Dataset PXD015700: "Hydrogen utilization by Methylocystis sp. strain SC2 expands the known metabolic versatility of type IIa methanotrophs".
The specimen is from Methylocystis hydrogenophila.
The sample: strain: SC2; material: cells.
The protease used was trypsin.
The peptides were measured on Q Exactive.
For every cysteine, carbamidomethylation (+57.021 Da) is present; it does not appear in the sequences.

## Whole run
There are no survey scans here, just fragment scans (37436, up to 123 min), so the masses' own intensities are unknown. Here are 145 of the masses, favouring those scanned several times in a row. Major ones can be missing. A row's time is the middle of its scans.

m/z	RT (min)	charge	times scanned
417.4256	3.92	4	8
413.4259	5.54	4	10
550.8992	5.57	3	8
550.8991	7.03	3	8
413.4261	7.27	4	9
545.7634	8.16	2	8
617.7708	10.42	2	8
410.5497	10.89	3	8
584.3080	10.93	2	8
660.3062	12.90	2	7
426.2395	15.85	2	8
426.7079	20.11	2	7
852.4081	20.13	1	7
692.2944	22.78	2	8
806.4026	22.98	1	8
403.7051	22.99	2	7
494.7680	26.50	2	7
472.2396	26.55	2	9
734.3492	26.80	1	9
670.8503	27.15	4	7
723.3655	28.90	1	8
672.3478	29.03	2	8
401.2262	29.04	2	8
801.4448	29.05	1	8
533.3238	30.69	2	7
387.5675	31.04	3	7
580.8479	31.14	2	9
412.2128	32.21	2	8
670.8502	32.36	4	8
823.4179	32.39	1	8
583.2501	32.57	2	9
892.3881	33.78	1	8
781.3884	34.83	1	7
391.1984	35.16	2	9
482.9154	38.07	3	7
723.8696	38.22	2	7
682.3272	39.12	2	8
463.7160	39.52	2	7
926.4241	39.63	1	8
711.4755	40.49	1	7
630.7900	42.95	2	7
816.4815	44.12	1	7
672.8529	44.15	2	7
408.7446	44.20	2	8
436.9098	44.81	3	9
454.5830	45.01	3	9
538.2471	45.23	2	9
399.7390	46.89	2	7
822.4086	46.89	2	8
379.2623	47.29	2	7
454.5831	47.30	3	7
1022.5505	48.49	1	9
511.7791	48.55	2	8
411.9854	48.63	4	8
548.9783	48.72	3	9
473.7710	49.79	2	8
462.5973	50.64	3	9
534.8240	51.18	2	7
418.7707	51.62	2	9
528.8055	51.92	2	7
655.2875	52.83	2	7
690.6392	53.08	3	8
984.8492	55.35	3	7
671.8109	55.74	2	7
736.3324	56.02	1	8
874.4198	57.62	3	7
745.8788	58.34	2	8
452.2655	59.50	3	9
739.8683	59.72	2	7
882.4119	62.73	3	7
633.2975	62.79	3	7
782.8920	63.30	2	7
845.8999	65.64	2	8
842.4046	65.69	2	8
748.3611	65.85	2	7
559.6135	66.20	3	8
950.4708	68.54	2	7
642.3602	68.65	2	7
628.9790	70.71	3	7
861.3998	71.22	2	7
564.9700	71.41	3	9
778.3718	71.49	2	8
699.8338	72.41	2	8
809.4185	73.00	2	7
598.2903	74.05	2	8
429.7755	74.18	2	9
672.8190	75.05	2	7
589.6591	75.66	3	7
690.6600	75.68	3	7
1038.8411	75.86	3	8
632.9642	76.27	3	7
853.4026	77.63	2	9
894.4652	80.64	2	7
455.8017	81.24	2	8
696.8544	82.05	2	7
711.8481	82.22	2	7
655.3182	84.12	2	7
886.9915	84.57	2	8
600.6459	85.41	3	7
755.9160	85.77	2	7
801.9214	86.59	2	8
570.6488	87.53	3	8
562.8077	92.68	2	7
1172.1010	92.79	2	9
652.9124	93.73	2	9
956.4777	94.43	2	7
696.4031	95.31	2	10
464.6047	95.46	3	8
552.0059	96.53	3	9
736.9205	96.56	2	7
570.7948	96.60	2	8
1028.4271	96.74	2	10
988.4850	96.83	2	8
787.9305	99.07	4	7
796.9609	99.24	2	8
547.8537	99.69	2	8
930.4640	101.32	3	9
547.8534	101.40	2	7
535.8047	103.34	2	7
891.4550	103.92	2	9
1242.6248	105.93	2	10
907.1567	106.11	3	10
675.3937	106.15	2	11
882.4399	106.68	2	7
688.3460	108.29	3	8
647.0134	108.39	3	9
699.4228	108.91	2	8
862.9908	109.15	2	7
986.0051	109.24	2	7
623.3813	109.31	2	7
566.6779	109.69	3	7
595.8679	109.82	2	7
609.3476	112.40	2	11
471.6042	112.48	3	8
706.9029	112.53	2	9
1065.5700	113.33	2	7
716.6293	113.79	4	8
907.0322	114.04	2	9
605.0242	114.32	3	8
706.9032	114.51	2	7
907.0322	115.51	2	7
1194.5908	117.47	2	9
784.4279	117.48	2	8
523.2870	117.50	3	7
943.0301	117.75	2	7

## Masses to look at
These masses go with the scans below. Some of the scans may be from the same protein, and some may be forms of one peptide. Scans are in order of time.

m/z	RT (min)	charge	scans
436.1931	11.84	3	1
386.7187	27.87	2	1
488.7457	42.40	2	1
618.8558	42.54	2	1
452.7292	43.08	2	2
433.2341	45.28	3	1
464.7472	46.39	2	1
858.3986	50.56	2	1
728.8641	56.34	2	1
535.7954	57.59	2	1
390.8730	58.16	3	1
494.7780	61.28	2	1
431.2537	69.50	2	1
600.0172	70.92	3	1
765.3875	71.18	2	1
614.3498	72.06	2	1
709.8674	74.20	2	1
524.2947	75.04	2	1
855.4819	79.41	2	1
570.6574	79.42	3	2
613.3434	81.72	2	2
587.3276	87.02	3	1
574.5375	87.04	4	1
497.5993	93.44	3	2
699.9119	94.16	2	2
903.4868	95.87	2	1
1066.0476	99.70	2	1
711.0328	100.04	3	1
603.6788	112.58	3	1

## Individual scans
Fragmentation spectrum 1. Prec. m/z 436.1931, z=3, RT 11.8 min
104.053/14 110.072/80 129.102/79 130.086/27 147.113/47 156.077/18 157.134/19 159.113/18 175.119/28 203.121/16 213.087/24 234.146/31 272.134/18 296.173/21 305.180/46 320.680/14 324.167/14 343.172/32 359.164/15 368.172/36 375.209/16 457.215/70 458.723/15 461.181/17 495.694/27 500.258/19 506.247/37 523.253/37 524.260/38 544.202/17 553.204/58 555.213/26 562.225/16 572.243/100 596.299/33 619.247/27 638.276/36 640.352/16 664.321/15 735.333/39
Sequence: RDANDPDSMASK (confidence 0.99)
Peak labels: imm. M 104.053, y1-H2O+ 129.102, y1-NH3+ 130.086, y1+ 147.113, DP internal 213.087, y2+ 234.146, b2+ 272.134, y3+ 305.180, b3+ 343.172, y7-H2O++ 359.164, y7++ 368.172, b4+ 457.215, y5+ 523.253, b5-NH3+ 555.213, b5+ 572.243, y6+ 638.276, y7+ 735.333

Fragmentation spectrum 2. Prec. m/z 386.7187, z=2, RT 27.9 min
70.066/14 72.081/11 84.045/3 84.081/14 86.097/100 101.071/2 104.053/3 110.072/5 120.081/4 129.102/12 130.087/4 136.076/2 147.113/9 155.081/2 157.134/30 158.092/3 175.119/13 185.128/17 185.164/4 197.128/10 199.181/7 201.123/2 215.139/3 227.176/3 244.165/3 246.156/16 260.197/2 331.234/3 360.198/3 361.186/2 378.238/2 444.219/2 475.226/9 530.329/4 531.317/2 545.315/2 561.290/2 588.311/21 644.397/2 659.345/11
Sequence: LALNDAR (confidence 0.95)
Peak labels: imm. L/I 86.097, a2+ 157.134, y1-NH3+ 158.092, y1+ 175.119, b2+ 185.128, y2+ 246.156, y3+ 361.186, y4+ 475.226, y5+ 588.311, y6+ 659.345

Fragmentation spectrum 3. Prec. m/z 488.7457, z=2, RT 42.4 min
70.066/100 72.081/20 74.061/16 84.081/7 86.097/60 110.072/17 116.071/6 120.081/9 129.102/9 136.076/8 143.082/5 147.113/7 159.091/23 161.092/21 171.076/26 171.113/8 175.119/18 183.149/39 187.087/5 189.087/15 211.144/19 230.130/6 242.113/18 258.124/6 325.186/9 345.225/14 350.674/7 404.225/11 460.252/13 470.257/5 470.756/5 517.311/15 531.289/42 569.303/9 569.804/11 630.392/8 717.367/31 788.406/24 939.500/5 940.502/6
Sequence: TSAWADVAR (confidence 0.99)
Peak labels: imm. V 72.081, a1+ 74.061, imm. W 159.091, a2+ 161.092, b2-H2O+ 171.076, VA internal 171.113, y1+ 175.119, b2+ 189.087, AW-CO internal 230.130, b3-H2O+ 242.113, AW internal 258.124, y3+ 345.225, y6-NH3++ 350.674, y4+ 460.252, y5+ 531.289, y6+ 717.367, y7+ 788.406

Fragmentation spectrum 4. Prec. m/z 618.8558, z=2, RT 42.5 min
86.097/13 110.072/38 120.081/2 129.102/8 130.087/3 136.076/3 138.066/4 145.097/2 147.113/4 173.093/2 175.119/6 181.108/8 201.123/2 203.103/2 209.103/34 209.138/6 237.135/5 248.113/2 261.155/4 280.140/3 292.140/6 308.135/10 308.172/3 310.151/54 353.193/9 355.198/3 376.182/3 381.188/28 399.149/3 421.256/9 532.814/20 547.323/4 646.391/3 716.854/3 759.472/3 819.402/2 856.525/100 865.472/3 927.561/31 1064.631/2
Sequence: TAHAPIVTIASR (confidence 0.99)
Peak labels: imm. L/I 86.097, imm. H 110.072, a2+ 145.097, b2+ 173.093, y1+ 175.119, AH-CO internal 181.108, VT internal 201.123, AH internal 209.103, AHA internal 280.140, b3-H2O+ 292.140, b3+ 310.151, a4+ 353.193, b4+ 381.188, y10++ 532.814, y5+ 547.323, y6+ 646.391, y7+ 759.472, y8+ 856.525, y9+ 927.561, y10+ 1064.631

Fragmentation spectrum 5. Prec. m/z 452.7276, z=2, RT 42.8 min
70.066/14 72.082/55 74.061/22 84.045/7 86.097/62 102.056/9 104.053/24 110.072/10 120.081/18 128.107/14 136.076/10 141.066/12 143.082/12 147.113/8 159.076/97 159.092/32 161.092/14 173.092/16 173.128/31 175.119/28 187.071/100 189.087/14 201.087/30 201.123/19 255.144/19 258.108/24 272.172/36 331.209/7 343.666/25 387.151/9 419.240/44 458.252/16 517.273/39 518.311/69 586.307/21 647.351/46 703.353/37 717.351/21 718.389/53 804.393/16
Sequence: DAAEVFPR (confidence 0.99)
Peak labels: imm. P 70.066, imm. V 72.082, imm. E-H2O 84.045, imm. E 102.056, imm. F 120.081, AA internal 143.082, a2+ 159.076, AE-CO internal 173.092, y1+ 175.119, b2+ 187.071, AE internal 201.087, y2-NH3+ 255.144, b3+ 258.108, y2+ 272.172, b4+ 387.151, y3+ 419.240, y4+ 518.311, y5+ 647.351, y6+ 718.389

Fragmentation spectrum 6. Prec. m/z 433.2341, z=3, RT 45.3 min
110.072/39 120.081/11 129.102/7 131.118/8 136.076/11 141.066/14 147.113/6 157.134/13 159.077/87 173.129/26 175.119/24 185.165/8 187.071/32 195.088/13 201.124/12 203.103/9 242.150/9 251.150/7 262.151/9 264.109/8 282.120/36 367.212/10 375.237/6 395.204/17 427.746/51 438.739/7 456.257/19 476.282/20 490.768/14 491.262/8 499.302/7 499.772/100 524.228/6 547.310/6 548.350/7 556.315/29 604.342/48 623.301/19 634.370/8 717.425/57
Sequence: DAISGHLQTLSR (confidence 0.99)
Peak labels: imm. H 110.072, a2+ 159.077, IS-CO internal 173.129, y1+ 175.119, b2+ 187.071, GH internal 195.088, IS internal 201.124, LQ internal 242.150, HL internal 251.150, y2+ 262.151, SGH-H2O internal 264.109, SGH internal 282.120, y3+ 375.237, ISGH internal 395.204, y7++ 427.746, y8++ 456.257, y4+ 476.282, y9-H2O++ 490.768, y9-NH3++ 491.262, y9++ 499.772, y10-H2O++ 547.310, y10++ 556.315, y5+ 604.342, y6+ 717.425

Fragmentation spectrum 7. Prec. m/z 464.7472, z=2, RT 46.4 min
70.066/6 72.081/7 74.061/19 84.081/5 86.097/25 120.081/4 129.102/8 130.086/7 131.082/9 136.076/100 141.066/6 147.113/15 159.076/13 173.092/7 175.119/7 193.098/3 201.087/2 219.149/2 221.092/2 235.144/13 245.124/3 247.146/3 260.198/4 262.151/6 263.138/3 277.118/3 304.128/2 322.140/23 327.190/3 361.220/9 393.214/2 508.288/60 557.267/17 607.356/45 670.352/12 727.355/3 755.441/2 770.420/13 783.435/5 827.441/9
Sequence: TGYVFVSR (confidence 0.99)
Peak labels: imm. V 72.081, a1+ 74.061, imm. F 120.081, a2+ 131.082, imm. Y 136.076, b2-H2O+ 141.066, b2+ 159.076, y1+ 175.119, GY-CO internal 193.098, VF-CO internal 219.149, GY internal 221.092, YV-CO internal 235.144, y2-NH3+ 245.124, VF internal 247.146, y2+ 262.151, YV internal 263.138, b3-H2O+ 304.128, b3+ 322.140, y3+ 361.220, y4+ 508.288, y5+ 607.356, y6+ 770.420, y7+ 827.441

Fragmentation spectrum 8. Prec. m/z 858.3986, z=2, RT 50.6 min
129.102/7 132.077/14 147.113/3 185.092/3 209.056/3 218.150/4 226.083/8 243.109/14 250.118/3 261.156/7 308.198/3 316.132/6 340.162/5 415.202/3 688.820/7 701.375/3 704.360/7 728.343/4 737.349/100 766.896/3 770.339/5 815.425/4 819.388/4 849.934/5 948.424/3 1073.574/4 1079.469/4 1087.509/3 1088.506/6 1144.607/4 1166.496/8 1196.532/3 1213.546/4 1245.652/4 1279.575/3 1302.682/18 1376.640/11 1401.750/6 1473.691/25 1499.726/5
Sequence: NQPPLSMEDGSGLENK (confidence 0.99)
Peak labels: y1-H2O+ 129.102, y1+ 147.113, b2-NH3+ 226.083, b2+ 243.109, y2+ 261.156, PPL internal 308.198, b3+ 340.162, y13++ 688.820, y7+ 704.360, y14-H2O++ 728.343, y14++ 737.349, y8+ 819.388, y9+ 948.424, y10+ 1079.469, y11+ 1166.496, y12+ 1279.575, y13+ 1376.640, y14+ 1473.691

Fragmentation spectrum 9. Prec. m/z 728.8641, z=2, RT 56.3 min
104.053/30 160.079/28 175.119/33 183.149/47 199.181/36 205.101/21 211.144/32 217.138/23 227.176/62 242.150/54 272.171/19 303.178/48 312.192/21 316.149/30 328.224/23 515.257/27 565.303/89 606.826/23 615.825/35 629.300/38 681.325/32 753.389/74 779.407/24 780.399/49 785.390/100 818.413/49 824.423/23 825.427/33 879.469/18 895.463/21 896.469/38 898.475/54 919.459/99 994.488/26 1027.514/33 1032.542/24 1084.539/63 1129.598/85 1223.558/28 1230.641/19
Sequence: IAGMGEIGVNPDQR (confidence 0.99)
Peak labels: imm. M 104.053, y1+ 175.119, b3+ 242.150, y2+ 303.178, y4+ 515.257, y5+ 629.300, y7+ 785.390, y8+ 898.475, y9+ 1027.514, y10+ 1084.539
Probable co-eluting peptide: ILTPITGGSGQISGR, charge 2, m/z 728.91; its peaks: b2+ 227.176, b3+ 328.224, y9+ 818.413, y10+ 919.459, y11+ 1032.542, y12+ 1129.598, y13+ 1230.641

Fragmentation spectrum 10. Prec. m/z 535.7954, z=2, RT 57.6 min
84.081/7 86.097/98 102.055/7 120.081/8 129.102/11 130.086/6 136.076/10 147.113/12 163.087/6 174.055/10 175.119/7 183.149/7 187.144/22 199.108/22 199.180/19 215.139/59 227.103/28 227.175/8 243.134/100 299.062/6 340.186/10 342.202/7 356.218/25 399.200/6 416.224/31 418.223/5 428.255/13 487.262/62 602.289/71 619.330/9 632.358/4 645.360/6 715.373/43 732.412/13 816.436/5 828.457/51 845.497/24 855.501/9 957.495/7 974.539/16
Sequence: LELLDAPSGR (confidence 0.99)
Peak labels: imm. L/I 86.097, imm. E 102.055, y1+ 175.119, LL-CO internal 199.180, a2+ 215.139, LL internal 227.175, b2+ 243.134, LLD internal 342.202, b3+ 356.218, y4-NH3+ 399.200, y4+ 416.224, y5+ 487.262, y6+ 602.289, y7+ 715.373, y8+ 828.457, y9+ 957.495

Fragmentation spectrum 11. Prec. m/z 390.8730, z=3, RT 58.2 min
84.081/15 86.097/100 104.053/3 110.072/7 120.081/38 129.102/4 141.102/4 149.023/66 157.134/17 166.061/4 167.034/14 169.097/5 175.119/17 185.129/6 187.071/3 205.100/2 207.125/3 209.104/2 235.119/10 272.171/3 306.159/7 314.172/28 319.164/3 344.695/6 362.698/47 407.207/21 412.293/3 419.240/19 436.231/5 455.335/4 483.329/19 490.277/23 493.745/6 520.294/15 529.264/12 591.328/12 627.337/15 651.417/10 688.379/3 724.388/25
Sequence: LADFPHAPFR (confidence 0.99)
Peak labels: imm. L/I 86.097, imm. H 110.072, imm. F 120.081, AP-CO internal 141.102, a2+ 157.134, AP internal 169.097, y1+ 175.119, b2+ 185.129, AD internal 187.071, PH-CO internal 207.125, HA internal 209.104, PH internal 235.119, y5++ 314.172, y6++ 362.698, y3+ 419.240, y7++ 436.231, y4+ 490.277, y8++ 493.745, y9++ 529.264, y5+ 627.337, y6+ 724.388

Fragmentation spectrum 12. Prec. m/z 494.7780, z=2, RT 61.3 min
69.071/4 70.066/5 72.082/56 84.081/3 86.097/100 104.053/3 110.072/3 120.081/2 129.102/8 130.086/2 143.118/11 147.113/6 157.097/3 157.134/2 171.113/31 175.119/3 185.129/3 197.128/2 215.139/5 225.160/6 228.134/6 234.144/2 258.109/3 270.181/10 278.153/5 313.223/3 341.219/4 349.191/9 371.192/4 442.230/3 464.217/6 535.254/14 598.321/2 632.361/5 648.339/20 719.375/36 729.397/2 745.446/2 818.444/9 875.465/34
Sequence: IGVALADAMK (confidence 0.99)
Peak labels: imm. V 72.082, imm. K-NH3 84.081, imm. L/I 86.097, imm. M 104.053, y1-H2O+ 129.102, y1-NH3+ 130.086, a2+ 143.118, y1+ 147.113, GV internal 157.097, AL-CO internal 157.134, b2+ 171.113, AL internal 185.129, GVA internal 228.134, ADA internal 258.109, b3+ 270.181, y2+ 278.153, a4+ 313.223, b4+ 341.219, y3+ 349.191, ALAD internal 371.192, y4+ 464.217, y5+ 535.254, y6+ 648.339, y7+ 719.375, y8+ 818.444, y9+ 875.465

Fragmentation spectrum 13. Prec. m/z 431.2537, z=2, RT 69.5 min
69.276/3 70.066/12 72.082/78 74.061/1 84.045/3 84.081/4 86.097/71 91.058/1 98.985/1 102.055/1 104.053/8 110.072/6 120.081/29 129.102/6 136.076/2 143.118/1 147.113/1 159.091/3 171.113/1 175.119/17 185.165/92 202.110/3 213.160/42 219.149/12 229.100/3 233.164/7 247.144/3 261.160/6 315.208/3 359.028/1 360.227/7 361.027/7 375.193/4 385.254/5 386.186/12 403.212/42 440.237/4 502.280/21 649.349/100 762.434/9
Sequence: VLFVPMR (confidence 0.98)
Peak labels: imm. P 70.066, imm. V 72.082, imm. L/I 86.097, imm. M 104.053, imm. F 120.081, y1+ 175.119, a2+ 185.165, b2+ 213.160, FV-CO internal 219.149, PM internal 229.100, LF-CO internal 233.164, FV internal 247.144, LF internal 261.160, b3+ 360.227, y3-NH3+ 386.186, y3+ 403.212, y4+ 502.280, y5+ 649.349, y6+ 762.434

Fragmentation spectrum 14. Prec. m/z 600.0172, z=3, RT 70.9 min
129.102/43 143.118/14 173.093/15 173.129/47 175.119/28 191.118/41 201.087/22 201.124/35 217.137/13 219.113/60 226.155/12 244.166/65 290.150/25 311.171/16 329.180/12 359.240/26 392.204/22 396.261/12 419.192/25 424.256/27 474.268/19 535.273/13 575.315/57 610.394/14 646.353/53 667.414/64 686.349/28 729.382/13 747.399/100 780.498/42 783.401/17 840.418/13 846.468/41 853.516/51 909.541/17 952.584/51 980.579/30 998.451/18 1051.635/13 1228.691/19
Sequence: none found

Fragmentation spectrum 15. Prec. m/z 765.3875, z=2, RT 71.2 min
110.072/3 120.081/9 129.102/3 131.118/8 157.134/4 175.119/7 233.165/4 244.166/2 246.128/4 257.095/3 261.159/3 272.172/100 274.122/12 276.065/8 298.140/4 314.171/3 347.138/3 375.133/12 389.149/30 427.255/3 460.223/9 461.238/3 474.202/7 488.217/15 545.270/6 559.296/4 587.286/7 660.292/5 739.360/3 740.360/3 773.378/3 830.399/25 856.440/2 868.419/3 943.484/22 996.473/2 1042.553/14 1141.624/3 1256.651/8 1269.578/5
Sequence: LCDVVIGLDTGDPR (confidence 0.99)
Peak labels: y1+ 175.119, a2+ 246.128, y2+ 272.172, b2+ 274.122, CD internal 276.065, DVV internal 314.171, CDV internal 375.133, b3+ 389.149, DVVI internal 427.255, a4+ 460.223, CDVV internal 474.202, b4+ 488.217, y5+ 545.270, b5+ 587.286, y6+ 660.292, y7+ 773.378, y8+ 830.399, y9+ 943.484, y10+ 1042.553, y11+ 1141.624, y12+ 1256.651

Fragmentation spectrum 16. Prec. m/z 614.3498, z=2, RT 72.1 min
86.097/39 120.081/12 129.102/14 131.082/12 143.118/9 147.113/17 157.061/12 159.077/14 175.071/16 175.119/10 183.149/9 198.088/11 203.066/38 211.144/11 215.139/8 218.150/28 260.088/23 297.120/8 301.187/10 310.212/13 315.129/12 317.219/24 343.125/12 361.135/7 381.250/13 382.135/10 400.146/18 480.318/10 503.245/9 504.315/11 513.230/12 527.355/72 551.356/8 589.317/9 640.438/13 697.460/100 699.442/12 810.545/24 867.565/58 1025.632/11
Sequence: SDGTGLGLPIVAK (confidence 0.99)
Peak labels: imm. L/I 86.097, y1-H2O+ 129.102, GT-CO internal 131.082, y1+ 147.113, GT internal 159.077, a2+ 175.071, LP-CO internal 183.149, b2+ 203.066, LP internal 211.144, y2+ 218.150, b3+ 260.088, PIV internal 310.212, y3+ 317.219, b4-H2O+ 343.125, b4+ 361.135, LGLP internal 381.250, b5-H2O+ 400.146, y11-H2O++ 504.315, b6-H2O+ 513.230, y5+ 527.355, y6+ 640.438, y7+ 697.460, y8+ 810.545, y9+ 867.565, y11+ 1025.632

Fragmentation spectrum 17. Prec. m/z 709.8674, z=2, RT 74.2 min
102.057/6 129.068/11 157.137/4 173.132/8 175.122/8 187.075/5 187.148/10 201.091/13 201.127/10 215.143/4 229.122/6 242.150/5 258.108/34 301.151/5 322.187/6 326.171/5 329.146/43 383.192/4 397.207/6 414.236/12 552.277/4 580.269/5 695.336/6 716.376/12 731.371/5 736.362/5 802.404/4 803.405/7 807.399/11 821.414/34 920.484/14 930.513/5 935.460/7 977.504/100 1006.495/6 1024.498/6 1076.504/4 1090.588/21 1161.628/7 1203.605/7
Sequence: AGEAIGVIQEEFR (confidence 0.99)
Peak labels: IQ internal 242.150, b3+ 258.108, a4+ 301.151, y2+ 322.187, b4+ 329.146, y4+ 580.269, y6-H2O+ 803.405, y6+ 821.414, y7+ 920.484, y8+ 977.504, y9+ 1090.588, y10+ 1161.628

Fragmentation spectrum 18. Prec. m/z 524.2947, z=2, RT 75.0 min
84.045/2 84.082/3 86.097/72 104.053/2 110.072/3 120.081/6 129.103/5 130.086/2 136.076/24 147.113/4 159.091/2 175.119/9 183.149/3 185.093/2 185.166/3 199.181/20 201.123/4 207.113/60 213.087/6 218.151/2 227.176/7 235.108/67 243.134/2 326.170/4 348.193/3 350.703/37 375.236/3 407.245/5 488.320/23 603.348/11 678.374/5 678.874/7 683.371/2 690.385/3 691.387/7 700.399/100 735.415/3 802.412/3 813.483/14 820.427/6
Sequence: AYLPDLSLR (confidence 0.99)
Peak labels: imm. L/I 86.097, imm. Y 136.076, y1+ 175.119, PD-CO internal 185.093, LS internal 201.123, a2+ 207.113, PD internal 213.087, b2+ 235.108, LPD internal 326.170, b3+ 348.193, y6++ 350.703, y3+ 375.236, y7++ 407.245, y4+ 488.320, y5+ 603.348, y6-NH3+ 683.371, y6+ 700.399, y7+ 813.483

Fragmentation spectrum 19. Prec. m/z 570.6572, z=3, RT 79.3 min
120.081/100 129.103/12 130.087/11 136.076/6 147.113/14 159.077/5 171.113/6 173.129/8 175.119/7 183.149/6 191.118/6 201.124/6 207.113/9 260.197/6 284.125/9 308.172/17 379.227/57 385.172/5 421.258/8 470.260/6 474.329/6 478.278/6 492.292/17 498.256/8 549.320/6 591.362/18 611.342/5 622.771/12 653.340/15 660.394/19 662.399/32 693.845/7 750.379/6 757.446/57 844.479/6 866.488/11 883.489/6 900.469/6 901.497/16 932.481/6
Sequence: LGHIAVAFGSPGETLLK (confidence 0.99)
Peak labels: imm. F 120.081, y1-H2O+ 129.103, y1-NH3+ 130.087, y1+ 147.113, b2+ 171.113, y2+ 260.197, PGE internal 284.125, b3+ 308.172, y7++ 379.227, PGET internal 385.172, b4+ 421.258, y4+ 474.329, b5+ 492.292, PGETL internal 498.256, b6+ 591.362, PGETLL internal 611.342, y6+ 660.394, b7+ 662.399, y7+ 757.446, y8+ 844.479, b9+ 866.488, y9-H2O+ 883.489, y9+ 901.497

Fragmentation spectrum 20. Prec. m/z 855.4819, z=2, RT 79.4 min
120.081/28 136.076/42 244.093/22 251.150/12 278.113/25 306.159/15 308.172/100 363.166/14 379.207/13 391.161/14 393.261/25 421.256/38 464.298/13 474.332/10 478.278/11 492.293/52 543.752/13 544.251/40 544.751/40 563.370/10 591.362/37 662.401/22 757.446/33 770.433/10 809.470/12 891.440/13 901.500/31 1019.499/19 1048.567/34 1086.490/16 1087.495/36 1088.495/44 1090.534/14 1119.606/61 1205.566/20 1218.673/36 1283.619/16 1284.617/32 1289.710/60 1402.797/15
The same neutral mass as scan 19, in a different charge state and at about the same time. Recurring here: scan 19's b3+, b4+, b5+, b6+, b7+, y4+, y7+ and y9+.
Sequence: LGHIAVAFGSPGETLLK (confidence 0.99)
Peak labels: imm. F 120.081, HI internal 251.150, b3+ 308.172, AFGS internal 363.166, GHIA internal 379.207, a4+ 393.261, b4+ 421.256, a5+ 464.298, y4+ 474.332, b5+ 492.293, a6+ 563.370, b6+ 591.362, b7+ 662.401, y7+ 757.446, y15++ 770.433, b8+ 809.470, y9+ 901.500, y10+ 1048.567, y11+ 1119.606, y12+ 1218.673, y13+ 1289.710, y14+ 1402.797

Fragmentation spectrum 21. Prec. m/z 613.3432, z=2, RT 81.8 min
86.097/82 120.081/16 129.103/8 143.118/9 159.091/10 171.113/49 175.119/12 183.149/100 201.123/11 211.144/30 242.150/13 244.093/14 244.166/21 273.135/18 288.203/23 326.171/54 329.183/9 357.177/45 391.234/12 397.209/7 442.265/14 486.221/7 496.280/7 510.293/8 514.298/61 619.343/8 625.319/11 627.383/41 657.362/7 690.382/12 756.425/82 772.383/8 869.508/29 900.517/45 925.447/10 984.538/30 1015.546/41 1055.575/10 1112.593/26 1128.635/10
Sequence: PIDPIAVEFPK (confidence 0.99)
Peak labels: imm. L/I 86.097, imm. F 120.081, y1-H2O+ 129.103, AV-CO internal 143.118, AV internal 171.113, a2+ 183.149, b2+ 211.144, y2+ 244.166, b3+ 326.171, y3+ 391.234, DPIA internal 397.209, PIAVE internal 510.293, y5+ 619.343, PIAVEF internal 657.362, y6+ 690.382, y8+ 900.517, y9+ 1015.546, y10+ 1128.635

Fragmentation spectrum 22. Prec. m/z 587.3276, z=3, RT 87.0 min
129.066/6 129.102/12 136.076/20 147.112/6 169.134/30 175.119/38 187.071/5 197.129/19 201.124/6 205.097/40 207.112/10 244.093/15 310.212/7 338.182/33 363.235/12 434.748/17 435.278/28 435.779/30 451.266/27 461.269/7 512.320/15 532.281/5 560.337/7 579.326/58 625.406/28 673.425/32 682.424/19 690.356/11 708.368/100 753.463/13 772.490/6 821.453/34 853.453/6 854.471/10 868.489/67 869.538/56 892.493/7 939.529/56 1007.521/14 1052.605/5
Sequence: LRELLGADALEQLYR (confidence 0.99)
Peak labels: GA internal 129.066, imm. Y 136.076, y1+ 175.119, AD internal 187.071, GAD internal 244.093, y2+ 338.182, b8++ 434.748, y3+ 451.266, b4+ 512.320, y4+ 579.326, b5+ 625.406, b6+ 682.424, y5-H2O+ 690.356, y5+ 708.368, b7+ 753.463, y6+ 821.453, b8+ 868.489, y7+ 892.493, b9+ 939.529, y8+ 1007.521, b10+ 1052.605
Probable co-eluting peptide: FGVPVLVSINK, charge 2, m/z 586.86; its peaks: y1+ 147.112, b2+ 205.097, y4+ 461.269, y5+ 560.337, y6+ 673.425, y7+ 772.490

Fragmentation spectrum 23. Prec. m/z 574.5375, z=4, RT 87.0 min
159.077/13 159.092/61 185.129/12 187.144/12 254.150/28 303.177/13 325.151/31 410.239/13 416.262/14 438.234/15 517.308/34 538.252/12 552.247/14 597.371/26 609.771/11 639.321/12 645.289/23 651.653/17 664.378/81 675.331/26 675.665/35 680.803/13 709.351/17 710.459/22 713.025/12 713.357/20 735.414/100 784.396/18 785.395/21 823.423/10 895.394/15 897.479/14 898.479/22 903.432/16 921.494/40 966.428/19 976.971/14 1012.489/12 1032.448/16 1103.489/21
Sequence: unknown

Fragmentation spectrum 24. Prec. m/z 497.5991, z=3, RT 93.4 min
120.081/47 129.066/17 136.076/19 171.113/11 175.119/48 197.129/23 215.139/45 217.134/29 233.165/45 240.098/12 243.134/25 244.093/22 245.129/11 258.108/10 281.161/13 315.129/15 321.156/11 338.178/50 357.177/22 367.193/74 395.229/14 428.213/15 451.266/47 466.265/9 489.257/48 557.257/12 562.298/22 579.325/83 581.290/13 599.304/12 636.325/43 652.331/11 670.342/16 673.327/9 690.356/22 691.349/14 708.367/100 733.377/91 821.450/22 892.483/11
Compared with scan 22, this peptide measures about 269.19 Da lighter. The peaks in common include scan 22's y1+, y2+, y3+, y4+, y5+, y6+ and y7+. Shifted by that mass: that scan's b4+ to 243.134 (b2+ here), b8+ to 599.304 (b6+ here), b9+ to 670.342 (b7+ here).
Sequence: ELLGADALEQLYR (confidence 0.99)
Peak labels: GA internal 129.066, imm. Y 136.076, LG internal 171.113, y1+ 175.119, a2+ 215.139, EQ-H2O internal 240.098, b2+ 243.134, GAD internal 244.093, EQ internal 258.108, GADA internal 315.129, y2-NH3+ 321.156, y2+ 338.178, LGAD internal 357.177, b4-H2O+ 395.229, y3+ 451.266, b5-H2O+ 466.265, y4-NH3+ 562.298, y4+ 579.325, b6-H2O+ 581.290, b6+ 599.304, b7-H2O+ 652.331, b7+ 670.342, y5-H2O+ 690.356, y5+ 708.367, y6+ 821.450, y7+ 892.483

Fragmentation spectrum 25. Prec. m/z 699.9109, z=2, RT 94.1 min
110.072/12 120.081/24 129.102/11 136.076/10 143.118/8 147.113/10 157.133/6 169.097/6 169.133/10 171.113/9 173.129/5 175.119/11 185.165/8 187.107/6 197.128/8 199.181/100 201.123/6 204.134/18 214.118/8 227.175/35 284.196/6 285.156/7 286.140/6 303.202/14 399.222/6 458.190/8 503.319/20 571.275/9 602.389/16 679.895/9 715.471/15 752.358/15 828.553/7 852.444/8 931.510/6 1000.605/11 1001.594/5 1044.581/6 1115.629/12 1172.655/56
Sequence: LLGDGDLLVTVVGK (confidence 0.99)
Peak labels: y1-H2O+ 129.102, LG-CO internal 143.118, y1+ 147.113, LG internal 171.113, VT-CO internal 173.129, y2-NH3+ 187.107, a2+ 199.181, VT internal 201.123, y2+ 204.134, b2+ 227.175, b3+ 284.196, LGD internal 286.140, y3+ 303.202, b4+ 399.222, y5+ 503.319, b6+ 571.275, y6+ 602.389, y7+ 715.471, y8+ 828.553, y10+ 1000.605, y11+ 1115.629, y12+ 1172.655

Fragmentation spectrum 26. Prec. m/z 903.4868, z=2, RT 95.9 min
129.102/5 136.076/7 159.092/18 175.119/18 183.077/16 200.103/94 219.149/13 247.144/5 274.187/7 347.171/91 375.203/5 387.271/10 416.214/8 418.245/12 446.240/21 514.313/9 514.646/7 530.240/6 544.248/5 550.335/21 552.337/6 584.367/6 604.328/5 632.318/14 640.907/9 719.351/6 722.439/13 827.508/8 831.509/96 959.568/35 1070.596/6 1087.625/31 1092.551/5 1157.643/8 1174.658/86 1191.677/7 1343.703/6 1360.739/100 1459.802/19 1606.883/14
Sequence: AQFVWSQQPAIYLVR (confidence 0.99)
Peak labels: imm. Y 136.076, imm. W 159.092, y1+ 175.119, b2-NH3+ 183.077, b2+ 200.103, FV-CO internal 219.149, FV internal 247.144, y2+ 274.187, b3+ 347.171, QFV internal 375.203, y3+ 387.271, a4+ 418.245, b4+ 446.240, WSQQ internal 530.240, y4+ 550.335, a5+ 604.328, b5+ 632.318, b6+ 719.351, y7+ 831.509, y8+ 959.568, y9-NH3+ 1070.596, y9+ 1087.625, y10+ 1174.658, y11-NH3+ 1343.703, y11+ 1360.739, y12+ 1459.802, y13+ 1606.883

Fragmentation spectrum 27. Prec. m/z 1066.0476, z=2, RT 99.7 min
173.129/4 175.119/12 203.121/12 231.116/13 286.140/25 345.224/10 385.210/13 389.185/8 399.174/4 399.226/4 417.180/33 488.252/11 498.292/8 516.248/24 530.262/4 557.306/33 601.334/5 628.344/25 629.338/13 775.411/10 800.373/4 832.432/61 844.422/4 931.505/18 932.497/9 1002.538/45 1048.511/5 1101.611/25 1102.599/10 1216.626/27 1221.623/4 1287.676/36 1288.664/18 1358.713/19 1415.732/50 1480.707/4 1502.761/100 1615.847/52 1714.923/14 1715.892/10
Sequence: MVGEVISGAADVAVGFAPDVAR (confidence 0.99)
Peak labels: y1+ 175.119, a2+ 203.121, b2+ 231.116, VGE internal 286.140, y3+ 345.224, VGEV internal 385.210, a4+ 389.185, b4-H2O+ 399.174, GEVI internal 399.226, b4+ 417.180, a5+ 488.252, b5+ 516.248, y5+ 557.306, y6+ 628.344, b6+ 629.338, y7+ 775.411, y8+ 832.432, b9+ 844.422, y9+ 931.505, y10+ 1002.538, y11+ 1101.611, y12+ 1216.626, y13+ 1287.676, y14+ 1358.713, y15+ 1415.732, y16+ 1502.761, y17+ 1615.847, y18+ 1714.923

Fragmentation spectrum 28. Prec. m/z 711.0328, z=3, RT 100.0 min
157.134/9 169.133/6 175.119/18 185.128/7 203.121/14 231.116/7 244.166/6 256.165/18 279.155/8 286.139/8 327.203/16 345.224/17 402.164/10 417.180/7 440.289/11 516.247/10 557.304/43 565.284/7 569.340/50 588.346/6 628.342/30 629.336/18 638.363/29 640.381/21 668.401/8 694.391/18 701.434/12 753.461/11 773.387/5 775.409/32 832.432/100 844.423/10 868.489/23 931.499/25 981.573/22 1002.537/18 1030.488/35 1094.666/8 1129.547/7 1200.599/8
Same neutral mass as scan 27, in a different charge state and at about the same time. Shared peaks include that scan's y1+, y3+, y5+, y6+, y7+, y8+, y9+ and y10+.
Sequence: MVGEVISGAADVAVGFAPDVAR (confidence 0.99)
Peak labels: y1+ 175.119, a2+ 203.121, b2+ 231.116, y5++ 279.155, VGE internal 286.139, VAVG internal 327.203, y3+ 345.224, b4+ 417.180, b5+ 516.247, y5+ 557.304, y6+ 628.342, b6+ 629.336, b8+ 773.387, y7+ 775.409, y8+ 832.432, b9+ 844.423, y9+ 931.499, y10+ 1002.537, b11+ 1030.488, b12+ 1129.547, b13+ 1200.599

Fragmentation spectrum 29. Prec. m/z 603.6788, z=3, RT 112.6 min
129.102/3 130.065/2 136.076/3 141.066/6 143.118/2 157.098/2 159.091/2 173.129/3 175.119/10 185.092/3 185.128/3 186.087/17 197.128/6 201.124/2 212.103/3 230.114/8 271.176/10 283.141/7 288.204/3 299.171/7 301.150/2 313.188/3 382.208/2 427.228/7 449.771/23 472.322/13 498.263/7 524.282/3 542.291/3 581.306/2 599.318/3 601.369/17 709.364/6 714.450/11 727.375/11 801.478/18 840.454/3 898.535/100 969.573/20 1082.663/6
Sequence: GGALGAATQIAPSIEALLR (confidence 0.99)
Peak labels: PS-CO internal 157.098, SI-CO internal 173.129, y1+ 175.119, PS internal 185.092, AL internal 185.128, b3+ 186.087, SI internal 201.124, TQ-H2O internal 212.103, TQ internal 230.114, y2-NH3+ 271.176, ATQ-H2O internal 283.141, y2+ 288.204, b4+ 299.171, ATQ internal 301.150, QIA internal 313.188, b6+ 427.228, y8++ 449.771, y4+ 472.322, b7+ 498.263, b8-H2O+ 581.306, b8+ 599.318, y5+ 601.369, b9-H2O+ 709.364, y6+ 714.450, b9+ 727.375, y7+ 801.478, b10+ 840.454, y8+ 898.535, y9+ 969.573, y10+ 1082.663

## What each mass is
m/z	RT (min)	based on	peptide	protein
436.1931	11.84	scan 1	RDANDPDSMASK	Insulinase family protein (A0A3G8M6D6)
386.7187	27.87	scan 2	LALNDAR	Insulinase family protein (A0A3G8M6D6)
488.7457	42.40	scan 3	TSAWADVAR	histidine kinase (A0ABX6ED63)
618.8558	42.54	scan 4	TAHAPIVTIASR	Insulinase family protein (A0A3G8M6D6)
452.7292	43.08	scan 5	DAAEVFPR	histidine kinase (A0ABX6ED63)
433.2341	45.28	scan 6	DAISGHLQTLSR	Insulinase family protein (A0A3G8M6D6)
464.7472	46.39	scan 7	TGYVFVSR	moxJ
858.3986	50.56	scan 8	NQPPLSMEDGSGLENK	moxJ
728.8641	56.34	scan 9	IAGMGEIGVNPDQR	ABC transporter ATP-binding protein/permease (A0A3G8M9E7)
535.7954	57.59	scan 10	LELLDAPSGR	histidine kinase (A0ABX6ED63)
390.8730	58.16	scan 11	LADFPHAPFR	Uracil-DNA glycosylase (A0A3G8M6Z4)
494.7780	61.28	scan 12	IGVALADAMK	moxJ
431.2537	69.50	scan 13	VLFVPMR	ABC transporter ATP-binding protein/permease (A0A3G8M9E7)
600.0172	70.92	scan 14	no label	-
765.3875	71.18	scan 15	LCDVVIGLDTGDPR	moxJ
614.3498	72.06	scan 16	SDGTGLGLPIVAK	histidine kinase (A0ABX6ED63)
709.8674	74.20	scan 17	AGEAIGVIQEEFR	Insulinase family protein (A0A3G8M6D6)
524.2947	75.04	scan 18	AYLPDLSLR	ABC transporter ATP-binding protein/permease (A0A3G8M9E7)
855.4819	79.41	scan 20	LGHIAVAFGSPGETLLK	moxJ
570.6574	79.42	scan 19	LGHIAVAFGSPGETLLK	moxJ
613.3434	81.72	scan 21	PIDPIAVEFPK	histidine kinase (A0ABX6ED63)
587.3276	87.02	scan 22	LRELLGADALEQLYR	Methane monooxygenase/ammonia monooxygenase subunit C (A0A3G8M5W4)
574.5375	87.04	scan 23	no label	-
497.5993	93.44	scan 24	ELLGADALEQLYR	Methane monooxygenase/ammonia monooxygenase subunit C (A0A3G8M5W4)
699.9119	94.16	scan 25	LLGDGDLLVTVVGK	Insulinase family protein (A0A3G8M6D6)
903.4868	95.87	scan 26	AQFVWSQQPAIYLVR	moxJ
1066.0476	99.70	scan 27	MVGEVISGAADVAVGFAPDVAR	moxJ
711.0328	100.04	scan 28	MVGEVISGAADVAVGFAPDVAR	moxJ
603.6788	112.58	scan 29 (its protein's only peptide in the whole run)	GGALGAATQIAPSIEALLR	histidine kinase (A0ABX6EJJ8) (rests on one peptide)

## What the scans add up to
- Scans 1, 2, 4, 6, 17 and 25: 6 peptides of Insulinase family protein (EHO51_12885, A0A3G8M6D6, Methylocystis rosea). These scans cover residues 2-13, 97-108, 119-125, 144-155, 326-338 and 410-423 of its 427 residues.
- Scans 3, 5, 10, 16 and 21: 5 peptides of histidine kinase (F7D13_00670, A0ABX6ED63, Methylocystis rosea). These scans cover residues 264-274, 448-455, 504-512, 690-702 and 711-720 of its 762 residues.
- Scans 7, 8, 12, 15, 19, 20, 26, 27 and 28: 7 peptides of Methanol oxidation system protein MoxJ (moxJ, A0A3G8MBM1, Methylocystis rosea). These scans cover residues 60-85, 88-102, 109-122, 132-139, 157-173 and 206-227 of its 301 residues.
- Scans 9, 13 and 18: 3 peptides of ABC transporter ATP-binding protein/permease (EHO51_00015, A0A3G8M9E7, Methylocystis rosea). These scans cover residues 131-144 and 445-460 of its 603 residues.
- Scans 22 and 24: 2 peptides of Methane monooxygenase/ammonia monooxygenase subunit C (EHO51_09665, A0A3G8M5W4, Methylocystis rosea). These scans cover residues 242-256 of its 257 residues.